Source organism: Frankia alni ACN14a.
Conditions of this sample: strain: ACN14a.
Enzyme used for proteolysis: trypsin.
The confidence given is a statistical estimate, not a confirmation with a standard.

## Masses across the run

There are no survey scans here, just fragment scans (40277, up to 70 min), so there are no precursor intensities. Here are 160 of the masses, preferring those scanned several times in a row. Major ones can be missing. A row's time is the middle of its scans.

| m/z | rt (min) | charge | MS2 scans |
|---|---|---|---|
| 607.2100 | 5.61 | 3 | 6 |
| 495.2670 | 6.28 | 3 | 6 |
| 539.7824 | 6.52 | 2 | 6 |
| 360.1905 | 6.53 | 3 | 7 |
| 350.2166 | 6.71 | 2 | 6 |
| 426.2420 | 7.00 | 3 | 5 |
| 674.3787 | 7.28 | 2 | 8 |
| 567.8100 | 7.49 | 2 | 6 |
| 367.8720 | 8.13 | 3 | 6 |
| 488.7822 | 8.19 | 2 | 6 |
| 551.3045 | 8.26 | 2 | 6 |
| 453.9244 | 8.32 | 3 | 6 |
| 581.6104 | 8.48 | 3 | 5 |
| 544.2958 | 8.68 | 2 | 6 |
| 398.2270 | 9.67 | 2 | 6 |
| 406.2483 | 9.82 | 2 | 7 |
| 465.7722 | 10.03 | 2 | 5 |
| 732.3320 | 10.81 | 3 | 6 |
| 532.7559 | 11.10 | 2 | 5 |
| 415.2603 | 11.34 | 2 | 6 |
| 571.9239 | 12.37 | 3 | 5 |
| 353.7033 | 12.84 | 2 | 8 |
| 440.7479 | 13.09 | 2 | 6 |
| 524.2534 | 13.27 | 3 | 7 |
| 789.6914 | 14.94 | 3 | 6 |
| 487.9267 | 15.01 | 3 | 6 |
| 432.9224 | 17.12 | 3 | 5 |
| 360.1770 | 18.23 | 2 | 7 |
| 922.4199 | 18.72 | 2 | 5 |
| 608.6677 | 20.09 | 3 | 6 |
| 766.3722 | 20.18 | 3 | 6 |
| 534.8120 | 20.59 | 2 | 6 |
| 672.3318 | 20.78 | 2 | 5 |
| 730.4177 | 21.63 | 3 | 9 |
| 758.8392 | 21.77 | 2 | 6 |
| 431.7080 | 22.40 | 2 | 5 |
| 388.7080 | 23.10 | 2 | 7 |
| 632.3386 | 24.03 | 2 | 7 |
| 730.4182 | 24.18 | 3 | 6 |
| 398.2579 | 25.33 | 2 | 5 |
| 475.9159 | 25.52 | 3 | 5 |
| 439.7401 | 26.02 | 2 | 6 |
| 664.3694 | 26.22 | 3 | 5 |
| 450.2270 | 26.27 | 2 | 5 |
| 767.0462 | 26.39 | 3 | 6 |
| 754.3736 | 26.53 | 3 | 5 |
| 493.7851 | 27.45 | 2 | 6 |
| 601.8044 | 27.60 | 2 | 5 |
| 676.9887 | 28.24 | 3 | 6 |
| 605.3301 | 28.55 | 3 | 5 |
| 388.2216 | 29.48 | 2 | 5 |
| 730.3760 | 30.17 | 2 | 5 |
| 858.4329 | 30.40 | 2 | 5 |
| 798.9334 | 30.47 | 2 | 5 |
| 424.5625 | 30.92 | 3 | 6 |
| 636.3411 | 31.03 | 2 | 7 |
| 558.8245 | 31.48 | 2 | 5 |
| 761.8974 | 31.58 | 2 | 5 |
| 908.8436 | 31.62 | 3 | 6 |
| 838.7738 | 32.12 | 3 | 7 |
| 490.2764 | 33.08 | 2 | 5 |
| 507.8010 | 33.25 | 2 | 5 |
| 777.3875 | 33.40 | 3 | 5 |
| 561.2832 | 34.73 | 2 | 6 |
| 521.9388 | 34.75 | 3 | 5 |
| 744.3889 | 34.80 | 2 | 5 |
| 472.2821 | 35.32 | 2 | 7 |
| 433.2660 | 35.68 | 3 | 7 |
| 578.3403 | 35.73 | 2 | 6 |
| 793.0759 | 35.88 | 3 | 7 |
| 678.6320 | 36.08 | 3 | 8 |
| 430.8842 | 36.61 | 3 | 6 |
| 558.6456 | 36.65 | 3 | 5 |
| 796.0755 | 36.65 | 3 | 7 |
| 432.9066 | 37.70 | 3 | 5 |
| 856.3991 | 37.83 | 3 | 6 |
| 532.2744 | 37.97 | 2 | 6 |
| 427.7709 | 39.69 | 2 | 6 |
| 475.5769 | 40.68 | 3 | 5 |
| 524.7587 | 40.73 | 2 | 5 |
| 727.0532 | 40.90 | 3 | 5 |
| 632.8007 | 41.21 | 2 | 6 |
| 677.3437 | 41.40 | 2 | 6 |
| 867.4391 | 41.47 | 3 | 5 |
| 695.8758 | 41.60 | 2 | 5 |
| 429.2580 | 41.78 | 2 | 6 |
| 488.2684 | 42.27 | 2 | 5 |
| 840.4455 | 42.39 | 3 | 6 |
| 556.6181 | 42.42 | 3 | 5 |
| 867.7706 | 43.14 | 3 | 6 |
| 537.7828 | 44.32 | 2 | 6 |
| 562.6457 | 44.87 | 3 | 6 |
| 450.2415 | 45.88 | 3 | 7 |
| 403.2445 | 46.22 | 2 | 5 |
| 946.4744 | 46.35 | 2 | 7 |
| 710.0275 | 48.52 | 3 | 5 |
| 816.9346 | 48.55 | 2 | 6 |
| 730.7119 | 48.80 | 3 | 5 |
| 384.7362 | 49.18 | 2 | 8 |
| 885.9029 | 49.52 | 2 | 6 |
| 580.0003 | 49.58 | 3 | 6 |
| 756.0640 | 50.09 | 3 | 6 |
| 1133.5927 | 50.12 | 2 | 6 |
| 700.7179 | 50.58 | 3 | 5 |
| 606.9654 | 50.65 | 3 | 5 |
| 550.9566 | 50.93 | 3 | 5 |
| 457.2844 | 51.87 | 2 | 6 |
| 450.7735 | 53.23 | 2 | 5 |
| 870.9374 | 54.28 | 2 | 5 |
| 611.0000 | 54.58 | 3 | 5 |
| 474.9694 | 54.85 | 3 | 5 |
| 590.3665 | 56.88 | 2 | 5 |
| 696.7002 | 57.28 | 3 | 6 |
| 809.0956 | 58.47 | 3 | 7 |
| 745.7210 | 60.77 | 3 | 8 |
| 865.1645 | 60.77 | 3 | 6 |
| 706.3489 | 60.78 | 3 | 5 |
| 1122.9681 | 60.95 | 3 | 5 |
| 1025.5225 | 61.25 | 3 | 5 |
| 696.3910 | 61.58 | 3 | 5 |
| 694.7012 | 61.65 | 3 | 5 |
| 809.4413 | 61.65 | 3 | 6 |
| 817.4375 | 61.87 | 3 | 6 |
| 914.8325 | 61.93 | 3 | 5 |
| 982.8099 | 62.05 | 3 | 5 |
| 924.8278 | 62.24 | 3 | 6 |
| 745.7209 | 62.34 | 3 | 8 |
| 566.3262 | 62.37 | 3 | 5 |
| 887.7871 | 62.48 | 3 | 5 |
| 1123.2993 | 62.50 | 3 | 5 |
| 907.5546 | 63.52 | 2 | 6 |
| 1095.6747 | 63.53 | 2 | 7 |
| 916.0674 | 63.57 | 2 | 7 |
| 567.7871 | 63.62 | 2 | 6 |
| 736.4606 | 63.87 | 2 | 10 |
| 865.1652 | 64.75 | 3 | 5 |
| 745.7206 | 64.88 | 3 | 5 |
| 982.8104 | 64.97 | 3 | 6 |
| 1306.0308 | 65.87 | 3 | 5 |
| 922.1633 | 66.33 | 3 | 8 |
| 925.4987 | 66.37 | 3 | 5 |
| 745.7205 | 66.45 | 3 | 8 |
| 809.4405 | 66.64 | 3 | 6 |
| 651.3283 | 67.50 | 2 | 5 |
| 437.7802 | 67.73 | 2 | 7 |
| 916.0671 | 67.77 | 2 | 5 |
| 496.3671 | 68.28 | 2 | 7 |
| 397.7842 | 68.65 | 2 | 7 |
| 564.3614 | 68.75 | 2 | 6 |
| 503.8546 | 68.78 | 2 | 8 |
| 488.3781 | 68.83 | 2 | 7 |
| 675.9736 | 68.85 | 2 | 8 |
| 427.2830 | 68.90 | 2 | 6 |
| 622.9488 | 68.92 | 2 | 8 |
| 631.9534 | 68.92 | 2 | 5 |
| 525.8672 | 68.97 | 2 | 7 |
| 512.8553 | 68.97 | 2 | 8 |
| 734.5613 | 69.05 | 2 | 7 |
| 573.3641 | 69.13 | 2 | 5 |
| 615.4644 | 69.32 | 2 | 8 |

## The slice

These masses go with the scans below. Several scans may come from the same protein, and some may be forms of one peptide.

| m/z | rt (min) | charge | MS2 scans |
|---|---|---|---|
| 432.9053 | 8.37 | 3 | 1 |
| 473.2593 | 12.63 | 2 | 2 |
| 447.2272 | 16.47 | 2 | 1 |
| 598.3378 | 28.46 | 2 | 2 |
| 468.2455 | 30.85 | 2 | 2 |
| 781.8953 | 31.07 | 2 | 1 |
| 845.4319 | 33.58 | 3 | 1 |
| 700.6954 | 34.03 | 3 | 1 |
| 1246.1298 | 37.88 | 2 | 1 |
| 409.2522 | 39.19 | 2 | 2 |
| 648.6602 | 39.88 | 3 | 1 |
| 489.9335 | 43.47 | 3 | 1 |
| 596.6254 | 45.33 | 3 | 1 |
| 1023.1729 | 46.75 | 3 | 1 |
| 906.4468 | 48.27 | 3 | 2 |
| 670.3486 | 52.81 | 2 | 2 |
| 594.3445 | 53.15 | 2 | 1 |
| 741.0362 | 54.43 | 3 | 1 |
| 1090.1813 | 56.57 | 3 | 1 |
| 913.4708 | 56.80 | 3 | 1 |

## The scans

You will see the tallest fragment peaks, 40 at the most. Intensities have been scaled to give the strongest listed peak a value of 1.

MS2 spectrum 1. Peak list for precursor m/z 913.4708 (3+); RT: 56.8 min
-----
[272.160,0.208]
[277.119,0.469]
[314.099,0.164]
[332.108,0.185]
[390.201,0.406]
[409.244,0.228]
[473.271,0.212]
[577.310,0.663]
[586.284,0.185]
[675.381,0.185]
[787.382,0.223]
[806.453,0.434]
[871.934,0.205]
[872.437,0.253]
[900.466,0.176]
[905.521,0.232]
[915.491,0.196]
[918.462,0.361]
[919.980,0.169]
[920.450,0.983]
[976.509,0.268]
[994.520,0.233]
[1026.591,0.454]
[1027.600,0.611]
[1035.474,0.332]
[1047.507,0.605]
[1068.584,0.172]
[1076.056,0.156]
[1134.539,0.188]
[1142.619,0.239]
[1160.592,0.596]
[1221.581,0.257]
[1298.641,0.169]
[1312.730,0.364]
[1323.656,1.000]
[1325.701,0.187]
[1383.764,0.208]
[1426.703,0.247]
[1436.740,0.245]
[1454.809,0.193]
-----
ID: DSEIDKVLGLELGADDYVTKPFSAR 0.90
Ion assignments: b3-H2O (314.099), b3 (332.108), y5 (577.310), b7 (787.382), y7 (806.453), b8 (900.466), y8 (905.521), y18++ (976.509), y9 (1068.584), y11 (1298.641), y13 (1426.703)

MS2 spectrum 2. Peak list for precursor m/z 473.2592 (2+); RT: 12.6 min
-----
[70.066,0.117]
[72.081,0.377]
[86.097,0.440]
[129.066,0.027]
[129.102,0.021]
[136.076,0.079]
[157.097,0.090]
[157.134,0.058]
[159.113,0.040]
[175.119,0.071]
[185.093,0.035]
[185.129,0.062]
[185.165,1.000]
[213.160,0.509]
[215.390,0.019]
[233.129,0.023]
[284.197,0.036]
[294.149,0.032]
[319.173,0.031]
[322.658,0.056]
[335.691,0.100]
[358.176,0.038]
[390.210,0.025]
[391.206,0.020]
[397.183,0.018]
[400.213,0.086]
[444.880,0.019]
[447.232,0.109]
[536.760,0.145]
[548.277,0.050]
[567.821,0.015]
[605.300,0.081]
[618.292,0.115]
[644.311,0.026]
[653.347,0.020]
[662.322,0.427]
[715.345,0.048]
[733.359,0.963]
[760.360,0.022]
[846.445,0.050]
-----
ID: VLAGGTGAGSR 0.99
Ion assignments: imm(V) (72.081), imm(L/I) (86.097), internal AG (129.066), internal LA-CO (157.134), y1 (175.119), internal LA (185.129), a2 (185.165), b2 (213.160), b3 (284.197), y7-H2O++ (294.149), y3 (319.173), y8-H2O++ (322.658), y9-H2O++ (358.176), y4 (390.210), y5 (447.232), y6 (548.277), y7 (605.300), y8-H2O (644.311), y8 (662.322), y9-H2O (715.345), y9 (733.359), y10 (846.445)

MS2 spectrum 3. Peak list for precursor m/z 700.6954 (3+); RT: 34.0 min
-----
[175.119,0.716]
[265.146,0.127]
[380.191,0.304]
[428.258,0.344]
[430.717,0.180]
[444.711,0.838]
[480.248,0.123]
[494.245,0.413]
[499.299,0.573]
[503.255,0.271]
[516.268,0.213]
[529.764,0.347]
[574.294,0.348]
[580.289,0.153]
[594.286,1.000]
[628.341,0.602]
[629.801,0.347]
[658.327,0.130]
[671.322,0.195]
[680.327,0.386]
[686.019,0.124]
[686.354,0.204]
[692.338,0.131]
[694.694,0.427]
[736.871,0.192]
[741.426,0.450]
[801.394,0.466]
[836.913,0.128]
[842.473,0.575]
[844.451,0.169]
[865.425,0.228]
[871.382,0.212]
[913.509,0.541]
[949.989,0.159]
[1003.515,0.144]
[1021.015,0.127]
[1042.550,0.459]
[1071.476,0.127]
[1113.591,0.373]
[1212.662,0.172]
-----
ID: RRSETEEVAEATLEAGPVR 0.99
Ion assignments: y1 (175.119), b4++ (265.146), b6++ (380.191), y4 (428.258), b7++ (444.711), b8++ (494.245), y5 (499.299), b9++ (529.764), b10++ (594.286), y6 (628.341), b11++ (629.801), b12-H2O++ (671.322), b12++ (680.327), prec-H2O+++ (694.694), b13++ (736.871), y7 (741.426), b14++ (801.394), b15++ (836.913), y8 (842.473), b16++ (865.425), b7-NH3 (871.382), y9 (913.509), y10 (1042.550), y11 (1113.591), y12 (1212.662)

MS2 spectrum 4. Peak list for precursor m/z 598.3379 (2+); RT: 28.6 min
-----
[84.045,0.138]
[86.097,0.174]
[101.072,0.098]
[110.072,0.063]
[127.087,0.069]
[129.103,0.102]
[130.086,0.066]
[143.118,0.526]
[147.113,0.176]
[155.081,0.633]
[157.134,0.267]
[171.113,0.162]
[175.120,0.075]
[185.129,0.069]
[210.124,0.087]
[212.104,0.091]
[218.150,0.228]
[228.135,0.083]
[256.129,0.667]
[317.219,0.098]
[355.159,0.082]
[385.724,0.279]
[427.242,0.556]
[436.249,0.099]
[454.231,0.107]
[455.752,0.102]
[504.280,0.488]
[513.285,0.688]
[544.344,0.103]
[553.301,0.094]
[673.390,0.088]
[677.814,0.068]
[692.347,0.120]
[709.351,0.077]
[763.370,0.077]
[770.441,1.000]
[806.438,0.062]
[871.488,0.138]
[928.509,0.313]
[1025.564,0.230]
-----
ID: AVPGTPEQVVAK 0.99
Ion assignments: imm(E-H2O) (84.045), imm(Q) (101.072), internal PG-CO (127.087), y1-H2O (129.103), y1-NH3 (130.086), a2 (143.118), y1 (147.113), internal PG (155.081), b2 (171.113), y2 (218.150), internal QV (228.135), internal PGT (256.129), y3 (317.219), internal PEQ (355.159), y7++ (385.724), y8-H2O++ (427.242), y8++ (436.249), internal PEQV (454.231), y9-H2O++ (455.752), y10-H2O++ (504.280), y10++ (513.285), y5 (544.344), internal PEQVV (553.301), y6 (673.390), b8-NH3 (763.370), y7 (770.441), y8 (871.488), y9 (928.509), y10 (1025.564)

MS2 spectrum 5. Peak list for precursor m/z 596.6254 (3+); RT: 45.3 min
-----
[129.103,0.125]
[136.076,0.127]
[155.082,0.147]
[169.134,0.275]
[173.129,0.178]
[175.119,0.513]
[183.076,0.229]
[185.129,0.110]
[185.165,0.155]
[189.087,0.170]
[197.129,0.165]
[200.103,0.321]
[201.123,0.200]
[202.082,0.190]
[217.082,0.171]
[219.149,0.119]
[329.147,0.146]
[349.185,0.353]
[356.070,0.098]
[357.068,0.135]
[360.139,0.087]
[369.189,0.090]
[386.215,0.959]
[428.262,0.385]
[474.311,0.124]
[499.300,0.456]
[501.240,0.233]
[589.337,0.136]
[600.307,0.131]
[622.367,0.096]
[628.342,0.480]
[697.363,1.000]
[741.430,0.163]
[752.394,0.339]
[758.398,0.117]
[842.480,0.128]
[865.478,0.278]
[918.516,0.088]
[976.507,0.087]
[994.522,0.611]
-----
Compared with scan 3, this peptide measures about 312.21 Da lighter. The peaks in common include scan 3's y1, y4, y5, y6, y7 and y8.
ID: SETEEVAEATLEAGPVR 0.90
Ion assignments: y1 (175.119), a2 (189.087), b2 (217.082), internal ETE (360.139), y4 (428.262), y5 (499.300), y6 (628.342), y7 (741.430), y8 (842.480)

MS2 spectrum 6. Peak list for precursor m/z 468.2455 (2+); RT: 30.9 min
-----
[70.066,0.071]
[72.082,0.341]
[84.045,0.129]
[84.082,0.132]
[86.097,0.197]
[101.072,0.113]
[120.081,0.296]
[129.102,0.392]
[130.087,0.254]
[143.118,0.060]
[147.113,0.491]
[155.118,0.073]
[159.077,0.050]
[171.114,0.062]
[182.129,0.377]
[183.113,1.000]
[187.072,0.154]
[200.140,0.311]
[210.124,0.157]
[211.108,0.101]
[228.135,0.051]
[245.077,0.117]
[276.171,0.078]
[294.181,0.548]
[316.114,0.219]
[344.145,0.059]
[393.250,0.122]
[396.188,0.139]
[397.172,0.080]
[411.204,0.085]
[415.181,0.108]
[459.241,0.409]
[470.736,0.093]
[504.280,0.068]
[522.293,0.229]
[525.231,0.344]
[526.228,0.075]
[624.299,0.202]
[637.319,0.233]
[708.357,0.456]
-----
ID: QVADEVFK 0.99
Ion assignments: imm(V) (72.082), imm(E-H2O) (84.045), imm(K-NH3) (84.082), a1 (101.072), imm(F) (120.081), y1-H2O (129.102), y1-NH3 (130.087), internal VA-CO (143.118), y1 (147.113), internal AD-CO (159.077), internal VA (171.114), internal AD (187.072), a2 (200.140), b2-H2O (210.124), b2-NH3 (211.108), b2 (228.135), internal DE (245.077), y2-H2O (276.171), y2 (294.181), internal ADE (316.114), internal DEV (344.145), y3 (393.250), b4-H2O (396.188), b4-NH3 (397.172), internal VADE (415.181), prec-H2O++ (459.241), y4-H2O (504.280), y4 (522.293), b5-H2O (525.231), b6-H2O (624.299), y5 (637.319), y6 (708.357)

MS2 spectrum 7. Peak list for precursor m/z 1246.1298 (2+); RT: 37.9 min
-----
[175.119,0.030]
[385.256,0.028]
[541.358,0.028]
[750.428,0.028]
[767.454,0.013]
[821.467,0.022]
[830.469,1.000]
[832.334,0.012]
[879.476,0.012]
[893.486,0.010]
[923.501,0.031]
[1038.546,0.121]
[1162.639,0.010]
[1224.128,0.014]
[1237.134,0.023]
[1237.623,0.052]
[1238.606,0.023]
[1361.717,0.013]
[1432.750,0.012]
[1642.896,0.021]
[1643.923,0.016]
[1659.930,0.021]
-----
ID: GATADTEADPIAAQAAQAAPERPLR 0.90
Ion assignments: y1 (175.119), y3 (385.256), y4 (541.358), y6-NH3 (750.428), y6 (767.454), y7-NH3 (821.467), y16++ (830.469), b9 (832.334), y17-NH3++ (879.476), y18++ (923.501), y20++ (1038.546), y11-NH3 (1162.639), prec-H2O++ (1237.134), prec-NH3++ (1237.623), y16-NH3 (1642.896), y16 (1659.930)

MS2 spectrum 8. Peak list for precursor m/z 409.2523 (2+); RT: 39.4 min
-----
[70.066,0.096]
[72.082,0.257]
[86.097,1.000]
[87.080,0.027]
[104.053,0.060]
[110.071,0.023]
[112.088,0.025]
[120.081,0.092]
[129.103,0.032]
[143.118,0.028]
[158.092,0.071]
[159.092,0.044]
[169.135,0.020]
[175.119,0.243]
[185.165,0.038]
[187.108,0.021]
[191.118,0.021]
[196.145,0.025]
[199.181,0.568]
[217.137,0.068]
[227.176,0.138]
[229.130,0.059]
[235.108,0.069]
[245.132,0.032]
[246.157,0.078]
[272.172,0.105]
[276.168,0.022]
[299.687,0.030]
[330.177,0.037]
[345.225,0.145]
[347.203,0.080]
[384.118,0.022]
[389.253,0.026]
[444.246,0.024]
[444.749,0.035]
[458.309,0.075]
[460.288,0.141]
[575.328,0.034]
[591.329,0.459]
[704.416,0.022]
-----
ID: IIMLTAR 0.98
Ion assignments: imm(L/I) (86.097), imm(M) (104.053), imm(R-NH3) (112.088), y1-NH3 (158.092), y1 (175.119), a2 (199.181), internal IM-CO (217.137), b2 (227.176), y2-NH3 (229.130), internal IM (245.132), y2 (246.157), y3-NH3 (330.177), y3 (347.203), y4 (460.288), y5 (591.329), y6 (704.416)

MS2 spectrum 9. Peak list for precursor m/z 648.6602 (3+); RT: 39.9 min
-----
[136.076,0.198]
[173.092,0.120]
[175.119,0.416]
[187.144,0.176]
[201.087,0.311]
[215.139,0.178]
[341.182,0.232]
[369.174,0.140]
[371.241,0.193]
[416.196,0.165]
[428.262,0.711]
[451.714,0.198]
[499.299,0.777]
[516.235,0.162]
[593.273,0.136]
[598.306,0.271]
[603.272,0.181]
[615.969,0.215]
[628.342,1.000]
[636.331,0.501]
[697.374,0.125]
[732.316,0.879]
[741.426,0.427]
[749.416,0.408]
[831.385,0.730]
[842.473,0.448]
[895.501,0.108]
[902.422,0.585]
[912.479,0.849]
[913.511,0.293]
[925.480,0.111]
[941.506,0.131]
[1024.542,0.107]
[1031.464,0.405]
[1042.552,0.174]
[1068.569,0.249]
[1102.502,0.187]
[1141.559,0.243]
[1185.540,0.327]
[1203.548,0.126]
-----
Against scan 5, this peptide measures about 156.10 Da heavier. Recurring here: scan 5's y1, y4, y5, y6, y7 and y8.
ID: RSETEEVAEATLEAGPVR 0.99
Ion assignments: internal AT (173.092), y1 (175.119), internal TL-CO (187.144), internal AE (201.087), internal TL (215.139), y3 (371.241), b7++ (416.196), y4 (428.262), b8++ (451.714), y5 (499.299), b9++ (516.235), b11-H2O++ (593.273), b5 (603.272), y6 (628.342), b6 (732.316), y7 (741.426), b7 (831.385), y8 (842.473), y9-H2O (895.501), b8 (902.422), y9 (913.511), y10-H2O (1024.542), b9 (1031.464), y10 (1042.552), b10 (1102.502), b11-H2O (1185.540), b11 (1203.548)

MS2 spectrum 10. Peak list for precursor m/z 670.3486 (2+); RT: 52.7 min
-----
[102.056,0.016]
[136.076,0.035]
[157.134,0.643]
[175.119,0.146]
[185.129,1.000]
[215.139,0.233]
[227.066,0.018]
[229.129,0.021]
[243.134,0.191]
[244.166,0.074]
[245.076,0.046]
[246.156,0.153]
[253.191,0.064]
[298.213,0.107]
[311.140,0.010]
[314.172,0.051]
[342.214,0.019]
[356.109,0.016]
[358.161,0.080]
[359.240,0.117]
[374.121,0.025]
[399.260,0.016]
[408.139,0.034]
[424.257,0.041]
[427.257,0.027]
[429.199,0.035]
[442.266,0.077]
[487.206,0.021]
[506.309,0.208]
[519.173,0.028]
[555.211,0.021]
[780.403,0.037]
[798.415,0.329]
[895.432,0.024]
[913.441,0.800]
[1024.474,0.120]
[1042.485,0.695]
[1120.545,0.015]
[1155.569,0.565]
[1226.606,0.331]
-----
ID: IALEDEYFIAR 0.99
Ion assignments: imm(E) (102.056), imm(Y) (136.076), a2 (157.134), y1 (175.119), b2 (185.129), internal LE-CO (215.139), internal ED-H2O (227.066), y2-NH3 (229.129), internal LE (243.134), internal ED (245.076), y2 (246.156), b3 (298.213), internal YF (311.140), internal ALE (314.172), y3-NH3 (342.214), internal EDE-H2O (356.109), internal LED (358.161), y3 (359.240), internal EDE (374.121), a4 (399.260), internal DEY (408.139), b4 (427.257), internal ALED (429.199), internal LEDE (487.206), y4 (506.309), internal DEYF (555.211), y6-H2O (780.403), y6 (798.415), y7-H2O (895.432), y7 (913.441), y8-H2O (1024.474), y8 (1042.485), y9 (1155.569), y10 (1226.606)

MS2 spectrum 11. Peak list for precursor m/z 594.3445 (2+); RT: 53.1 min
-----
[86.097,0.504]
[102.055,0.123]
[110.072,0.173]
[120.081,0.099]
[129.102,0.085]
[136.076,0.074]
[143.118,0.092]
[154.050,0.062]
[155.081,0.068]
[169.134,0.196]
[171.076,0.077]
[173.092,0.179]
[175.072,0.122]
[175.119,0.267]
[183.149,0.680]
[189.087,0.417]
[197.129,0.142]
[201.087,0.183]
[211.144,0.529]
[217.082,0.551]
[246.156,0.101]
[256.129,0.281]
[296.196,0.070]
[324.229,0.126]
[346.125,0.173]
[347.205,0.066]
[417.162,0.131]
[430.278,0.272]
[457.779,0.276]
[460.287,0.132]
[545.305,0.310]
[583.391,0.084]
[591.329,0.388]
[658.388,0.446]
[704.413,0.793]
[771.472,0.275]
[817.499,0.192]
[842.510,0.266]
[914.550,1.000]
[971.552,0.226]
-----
Compared with scan 8, the neutral mass is about 370.18 Da heavier. Recurring here: that scan's y1, y2, y3, y4, y5 and y6.
ID: SSVPIIMLTAR 0.99
Ion assignments: imm(L/I) (86.097), internal TA-H2O (155.081), internal VP-CO (169.134), internal TA (173.092), b2 (175.072), y1 (175.119), internal PI-CO (183.149), internal VP (197.129), internal PI (211.144), y2 (246.156), b3-H2O (256.129), internal PII (324.229), y3 (347.205), y8++ (457.779), y4 (460.287), y5 (591.329), y6 (704.413), y7 (817.499), y8 (914.550)

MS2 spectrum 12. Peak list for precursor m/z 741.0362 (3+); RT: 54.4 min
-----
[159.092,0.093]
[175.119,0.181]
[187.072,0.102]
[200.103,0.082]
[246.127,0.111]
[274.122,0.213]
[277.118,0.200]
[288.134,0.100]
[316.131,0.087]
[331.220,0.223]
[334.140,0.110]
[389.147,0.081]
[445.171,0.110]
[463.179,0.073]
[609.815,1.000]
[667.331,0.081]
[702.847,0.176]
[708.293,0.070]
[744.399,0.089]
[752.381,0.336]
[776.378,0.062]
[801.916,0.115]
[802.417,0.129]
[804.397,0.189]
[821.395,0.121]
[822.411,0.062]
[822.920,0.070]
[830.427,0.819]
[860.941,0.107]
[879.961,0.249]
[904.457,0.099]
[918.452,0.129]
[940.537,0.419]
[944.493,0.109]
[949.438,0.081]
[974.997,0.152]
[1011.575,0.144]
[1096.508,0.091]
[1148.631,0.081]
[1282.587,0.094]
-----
ID: EGFEVGVVADGPSALAEFDRR 0.99
Ion assignments: y1 (175.119), b2 (187.072), internal FE (277.118), b3-H2O (316.131), y2 (331.220), b3 (334.140), b4-H2O (445.171), b4 (463.179), y11++ (609.815), y12++ (667.331), y13++ (702.847), y14++ (752.381), y15++ (801.916), y15++ 13C (802.417), y16++ (830.427), y17++ (879.961)

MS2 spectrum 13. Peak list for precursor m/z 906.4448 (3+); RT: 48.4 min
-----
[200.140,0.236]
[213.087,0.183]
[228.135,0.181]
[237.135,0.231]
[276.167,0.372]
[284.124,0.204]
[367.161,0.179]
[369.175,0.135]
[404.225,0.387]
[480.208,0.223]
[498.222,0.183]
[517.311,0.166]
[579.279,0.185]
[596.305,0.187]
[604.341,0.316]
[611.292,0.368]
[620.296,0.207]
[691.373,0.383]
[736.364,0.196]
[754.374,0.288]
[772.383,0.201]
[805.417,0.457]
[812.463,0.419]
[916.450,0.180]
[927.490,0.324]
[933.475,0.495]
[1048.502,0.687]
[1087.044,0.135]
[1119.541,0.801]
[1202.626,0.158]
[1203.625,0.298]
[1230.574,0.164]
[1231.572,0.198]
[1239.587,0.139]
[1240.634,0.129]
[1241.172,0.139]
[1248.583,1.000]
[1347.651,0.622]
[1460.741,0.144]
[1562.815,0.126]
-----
ID: QVDATVSAPDATTLVEADQNSSLQTR 0.99
Ion assignments: a2 (200.140), internal PD (213.087), b2 (228.135), y2 (276.167), internal APD (284.124), y3 (404.225), b5-NH3 (498.222), y4 (517.311), b6-H2O (596.305), y5 (604.341), y6 (691.373), b8-H2O (754.374), b8 (772.383), y7 (805.417), y8-NH3 (916.450), y8 (933.475), y9 (1048.502), y10 (1119.541), y11-H2O (1230.574), y11-H2O 13C (1231.572), b13-H2O (1239.587), y11 (1248.583), y12 (1347.651), y13 (1460.741)

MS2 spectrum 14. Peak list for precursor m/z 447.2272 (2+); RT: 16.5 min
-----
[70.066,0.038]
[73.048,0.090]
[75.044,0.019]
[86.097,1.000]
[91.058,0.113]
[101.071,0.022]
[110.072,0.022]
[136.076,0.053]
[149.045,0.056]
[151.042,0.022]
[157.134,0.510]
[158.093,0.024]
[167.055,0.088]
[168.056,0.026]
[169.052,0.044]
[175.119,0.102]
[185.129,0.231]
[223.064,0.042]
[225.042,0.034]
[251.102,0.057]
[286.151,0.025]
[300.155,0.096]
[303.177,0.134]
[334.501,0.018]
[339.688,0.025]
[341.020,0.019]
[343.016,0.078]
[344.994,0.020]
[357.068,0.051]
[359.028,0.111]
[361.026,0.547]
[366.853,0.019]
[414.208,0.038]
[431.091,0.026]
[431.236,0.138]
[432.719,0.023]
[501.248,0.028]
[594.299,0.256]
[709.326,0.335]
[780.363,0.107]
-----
ID: LADYQGAR 0.99
Ion assignments: imm(L/I) (86.097), imm(Q) (101.071), imm(Y) (136.076), a2 (157.134), y1-NH3 (158.093), y1 (175.119), b2 (185.129), y3-NH3 (286.151), b3 (300.155), y3 (303.177), y4-NH3 (414.208), y4 (431.236), y5 (594.299), y6 (709.326), y7 (780.363)

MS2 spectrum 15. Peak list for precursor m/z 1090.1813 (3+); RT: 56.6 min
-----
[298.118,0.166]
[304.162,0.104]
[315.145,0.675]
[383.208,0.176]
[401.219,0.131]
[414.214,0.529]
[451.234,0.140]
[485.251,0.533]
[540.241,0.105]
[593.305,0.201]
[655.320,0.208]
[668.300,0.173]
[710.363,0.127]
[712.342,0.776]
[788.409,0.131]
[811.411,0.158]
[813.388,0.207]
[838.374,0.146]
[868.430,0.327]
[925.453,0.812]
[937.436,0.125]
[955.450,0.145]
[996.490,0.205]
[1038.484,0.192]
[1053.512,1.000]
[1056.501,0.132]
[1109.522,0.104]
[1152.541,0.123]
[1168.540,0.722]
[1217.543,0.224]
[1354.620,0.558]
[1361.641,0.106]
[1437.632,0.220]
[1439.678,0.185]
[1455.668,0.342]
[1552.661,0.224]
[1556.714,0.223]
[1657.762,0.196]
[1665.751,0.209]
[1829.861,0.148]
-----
ID: WQVAPGAGEQQSTVTATTTWDGAGGVGGFFER 0.99
Ion assignments: b2-NH3 (298.118), y2 (304.162), b2 (315.145), b3 (414.214), y3 (451.234), b4 (485.251), internal PGAGEQ (540.241), y5 (655.320), b7 (710.363), y6 (712.342), y7 (811.411), y8 (868.430), y9 (925.453), y10 (996.490), y11 (1053.512), b11 (1152.541), y12 (1168.540), y13 (1354.620), y14 (1455.668), y15 (1556.714), y16 (1657.762), y18 (1829.861)

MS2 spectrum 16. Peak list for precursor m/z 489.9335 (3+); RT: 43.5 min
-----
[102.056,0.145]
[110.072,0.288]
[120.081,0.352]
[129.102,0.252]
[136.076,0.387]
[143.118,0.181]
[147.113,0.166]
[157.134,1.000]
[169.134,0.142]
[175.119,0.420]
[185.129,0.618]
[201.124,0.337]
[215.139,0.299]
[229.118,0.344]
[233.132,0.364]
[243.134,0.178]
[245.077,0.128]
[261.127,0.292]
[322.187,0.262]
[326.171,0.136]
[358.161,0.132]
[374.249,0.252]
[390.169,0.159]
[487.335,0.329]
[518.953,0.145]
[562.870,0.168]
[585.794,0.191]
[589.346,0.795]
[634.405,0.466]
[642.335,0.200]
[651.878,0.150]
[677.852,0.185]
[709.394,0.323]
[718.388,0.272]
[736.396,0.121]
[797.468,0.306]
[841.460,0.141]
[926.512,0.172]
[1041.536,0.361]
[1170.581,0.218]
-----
Against scan 10, the neutral mass is about 128.10 Da heavier. Shared peaks include that scan's b2. Shifted by that mass: scan 10's y2 to 374.249 (y3 here), y3 to 487.335 (y4 here), y4 to 634.405 (y5 here), y6 to 926.512 (y7 here), y7 to 1041.536 (y8 here).
ID: IALEDEYFIARK 0.99
Ion assignments: imm(E) (102.056), imm(F) (120.081), y1-H2O (129.102), imm(Y) (136.076), y1 (147.113), a2 (157.134), b2 (185.129), internal LE-CO (215.139), internal LE (243.134), internal ED (245.077), internal LED (358.161), y3 (374.249), y4 (487.335), y9++ (585.794), y5 (634.405), y10++ (642.335), y11++ (677.852), y6 (797.468), y7 (926.512), y8 (1041.536), y9 (1170.581)

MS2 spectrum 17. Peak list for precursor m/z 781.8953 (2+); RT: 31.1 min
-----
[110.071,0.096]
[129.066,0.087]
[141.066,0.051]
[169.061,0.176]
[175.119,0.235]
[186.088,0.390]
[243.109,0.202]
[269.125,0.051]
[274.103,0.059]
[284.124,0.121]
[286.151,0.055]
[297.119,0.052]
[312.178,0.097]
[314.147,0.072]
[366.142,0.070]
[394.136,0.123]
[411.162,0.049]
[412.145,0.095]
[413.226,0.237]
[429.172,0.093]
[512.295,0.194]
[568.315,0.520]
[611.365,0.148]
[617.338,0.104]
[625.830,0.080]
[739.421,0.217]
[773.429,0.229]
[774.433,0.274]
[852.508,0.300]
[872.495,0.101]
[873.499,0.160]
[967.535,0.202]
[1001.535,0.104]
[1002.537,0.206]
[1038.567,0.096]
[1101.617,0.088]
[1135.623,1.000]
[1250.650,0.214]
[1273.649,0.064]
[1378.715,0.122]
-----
ID: TSTGDVEVGVAAGTAAR as its M+1 isotope 0.90
Ion assignments: y1 (175.119), y7 (617.338), y9 (773.429), y9 13C (774.433), y10 (872.495), y10 13C (873.499), y11 (1001.535), y11 13C (1002.537)

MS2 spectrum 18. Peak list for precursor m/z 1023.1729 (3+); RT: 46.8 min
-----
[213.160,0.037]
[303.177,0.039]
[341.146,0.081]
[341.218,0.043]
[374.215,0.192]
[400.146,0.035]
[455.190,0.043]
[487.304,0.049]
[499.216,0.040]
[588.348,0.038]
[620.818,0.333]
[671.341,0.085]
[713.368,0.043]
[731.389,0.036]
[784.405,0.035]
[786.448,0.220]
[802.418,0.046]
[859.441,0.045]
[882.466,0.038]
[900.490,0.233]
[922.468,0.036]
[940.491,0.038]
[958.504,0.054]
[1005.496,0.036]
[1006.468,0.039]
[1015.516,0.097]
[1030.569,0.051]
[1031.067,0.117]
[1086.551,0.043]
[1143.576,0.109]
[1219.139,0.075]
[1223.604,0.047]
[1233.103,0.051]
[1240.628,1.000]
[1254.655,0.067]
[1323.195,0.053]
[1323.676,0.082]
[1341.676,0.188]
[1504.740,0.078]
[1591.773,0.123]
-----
ID: none found

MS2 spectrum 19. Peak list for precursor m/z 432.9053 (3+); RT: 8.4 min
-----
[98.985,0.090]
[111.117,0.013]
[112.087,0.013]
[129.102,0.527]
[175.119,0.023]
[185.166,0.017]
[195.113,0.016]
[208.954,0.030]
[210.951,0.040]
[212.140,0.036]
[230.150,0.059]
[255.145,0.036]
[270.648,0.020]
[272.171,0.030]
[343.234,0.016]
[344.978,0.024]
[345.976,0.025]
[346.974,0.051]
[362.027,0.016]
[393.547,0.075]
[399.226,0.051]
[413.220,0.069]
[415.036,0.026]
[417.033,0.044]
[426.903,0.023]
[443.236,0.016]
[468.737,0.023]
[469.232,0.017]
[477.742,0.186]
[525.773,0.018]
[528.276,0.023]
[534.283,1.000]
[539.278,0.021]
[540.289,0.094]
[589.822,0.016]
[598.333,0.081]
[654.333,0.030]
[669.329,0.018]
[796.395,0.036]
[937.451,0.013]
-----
ID: TKIEREPGNPR 0.99
Ion assignments: imm(R-NH3) (112.087), y1 (175.119), b2-H2O (212.140), b2 (230.150), y2-NH3 (255.145), y5++ (270.648), y2 (272.171), b3 (343.234), y10+++ (399.226), y7++ (413.220), prec-H2O+++ (426.903), y4 (443.236), y8-H2O++ (468.737), y8-NH3++ (469.232), y8++ (477.742), y9-NH3++ (525.773), internal IERE (528.276), y9++ (534.283), y5 (540.289), y10-NH3++ (589.822), y10++ (598.333), y6 (669.329), y8-NH3 (937.451)

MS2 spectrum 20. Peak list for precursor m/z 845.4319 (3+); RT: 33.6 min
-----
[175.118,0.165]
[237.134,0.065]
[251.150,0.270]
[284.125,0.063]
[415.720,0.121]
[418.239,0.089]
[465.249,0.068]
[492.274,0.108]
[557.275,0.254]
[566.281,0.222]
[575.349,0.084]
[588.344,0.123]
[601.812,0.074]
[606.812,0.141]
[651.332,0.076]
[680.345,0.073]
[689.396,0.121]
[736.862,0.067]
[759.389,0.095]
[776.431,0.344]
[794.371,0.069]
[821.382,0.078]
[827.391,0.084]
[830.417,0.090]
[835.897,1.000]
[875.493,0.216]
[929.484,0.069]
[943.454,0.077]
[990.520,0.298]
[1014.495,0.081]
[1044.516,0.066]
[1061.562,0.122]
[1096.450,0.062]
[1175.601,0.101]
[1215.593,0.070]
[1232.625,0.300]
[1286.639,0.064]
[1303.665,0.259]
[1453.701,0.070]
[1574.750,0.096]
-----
ID: LHTGGGHVAVDSVAGNADVSTGIGSVR as its M+1 isotope 0.99
Ion assignments: y1 (175.118), internal HV (237.134), b2 (251.150), b9++ (415.720), y4 (418.239), b10++ (465.249), b12-H2O++ (557.275), b12++ (566.281), y6 (588.344), b13-H2O++ (606.812), b14++ (651.332), y7 (689.396), b16++ (736.862), b8 (759.389), y8 (776.431), y17-NH3++ (794.371), b18-NH3++ (821.382), b9 (830.417), y9 (875.493), b10 (929.484), y10 (990.520), b11 (1044.516), y11 (1061.562), y12 (1175.601), y13-NH3 (1215.593), y13 (1232.625), y14-NH3 (1286.639), y14 (1303.665)

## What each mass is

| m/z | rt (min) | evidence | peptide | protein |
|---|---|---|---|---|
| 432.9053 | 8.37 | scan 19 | TKIEREPGNPR | phoB |
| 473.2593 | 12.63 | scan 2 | VLAGGTGAGSR | Polyketide cyclase (Q0RTD0) |
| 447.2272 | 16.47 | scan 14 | LADYQGAR | Polyketide cyclase (Q0RTD0) |
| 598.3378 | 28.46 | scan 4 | AVPGTPEQVVAK | Polyketide cyclase (Q0RTD0) |
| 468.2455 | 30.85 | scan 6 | QVADEVFK | gltA |
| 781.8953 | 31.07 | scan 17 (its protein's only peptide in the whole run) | TSTGDVEVGVAAGTAAR as its M+1 isotope | DUF4097 domain-containing protein (Q0RMN3) (rests on one peptide) |
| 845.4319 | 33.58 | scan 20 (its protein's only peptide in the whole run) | LHTGGGHVAVDSVAGNADVSTGIGSVR as its M+1 isotope | DUF4097 domain-containing protein (Q0RMN3) (rests on one peptide) |
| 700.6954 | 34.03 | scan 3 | RRSETEEVAEATLEAGPVR | phoB |
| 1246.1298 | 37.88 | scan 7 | GATADTEADPIAAQAAQAAPERPLR | gltA |
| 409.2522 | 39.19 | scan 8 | IIMLTAR | phoB |
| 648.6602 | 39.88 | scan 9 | RSETEEVAEATLEAGPVR | phoB |
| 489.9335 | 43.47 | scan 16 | IALEDEYFIARK | gltA |
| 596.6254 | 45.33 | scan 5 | SETEEVAEATLEAGPVR | phoB |
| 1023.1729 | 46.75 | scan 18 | unassigned | - |
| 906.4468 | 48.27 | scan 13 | QVDATVSAPDATTLVEADQNSSLQTR | Polyketide cyclase (Q0RTD0) |
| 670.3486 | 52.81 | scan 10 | IALEDEYFIAR | gltA |
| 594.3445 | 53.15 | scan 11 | SSVPIIMLTAR | phoB |
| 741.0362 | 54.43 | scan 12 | EGFEVGVVADGPSALAEFDRR | phoB |
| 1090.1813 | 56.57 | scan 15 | WQVAPGAGEQQSTVTATTTWDGAGGVGGFFER | Polyketide cyclase (Q0RTD0) |
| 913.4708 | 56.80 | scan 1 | DSEIDKVLGLELGADDYVTKPFSAR | phoB |

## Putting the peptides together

- Scans 1, 3, 5, 8, 9, 11, 12 and 19: 8 peptides of Sensory transduction protein RegX3 (phoB, Q0RS32). These scans cover residues 24-44, 71-106, 118-136 and 202-212 of its 226 residues.
- Scans 2, 4, 13, 14 and 15: 5 peptides of Polyketide cyclase (FRAAL0496, Q0RTD0). These scans cover residues 5-24, 37-47 and 61-118 of its 141 residues.
- Scans 6, 7, 10 and 16: 4 peptides of Citrate synthase (gltA, Q0RUE9). These scans cover residues 324-331, 348-359 and 431-455 of its 455 residues.
- Scans 17 and 20: 2 peptides of DUF4097 domain-containing protein (FRAAL2567, Q0RMN3). These scans cover residues 129-155 and 222-238 of its 280 residues.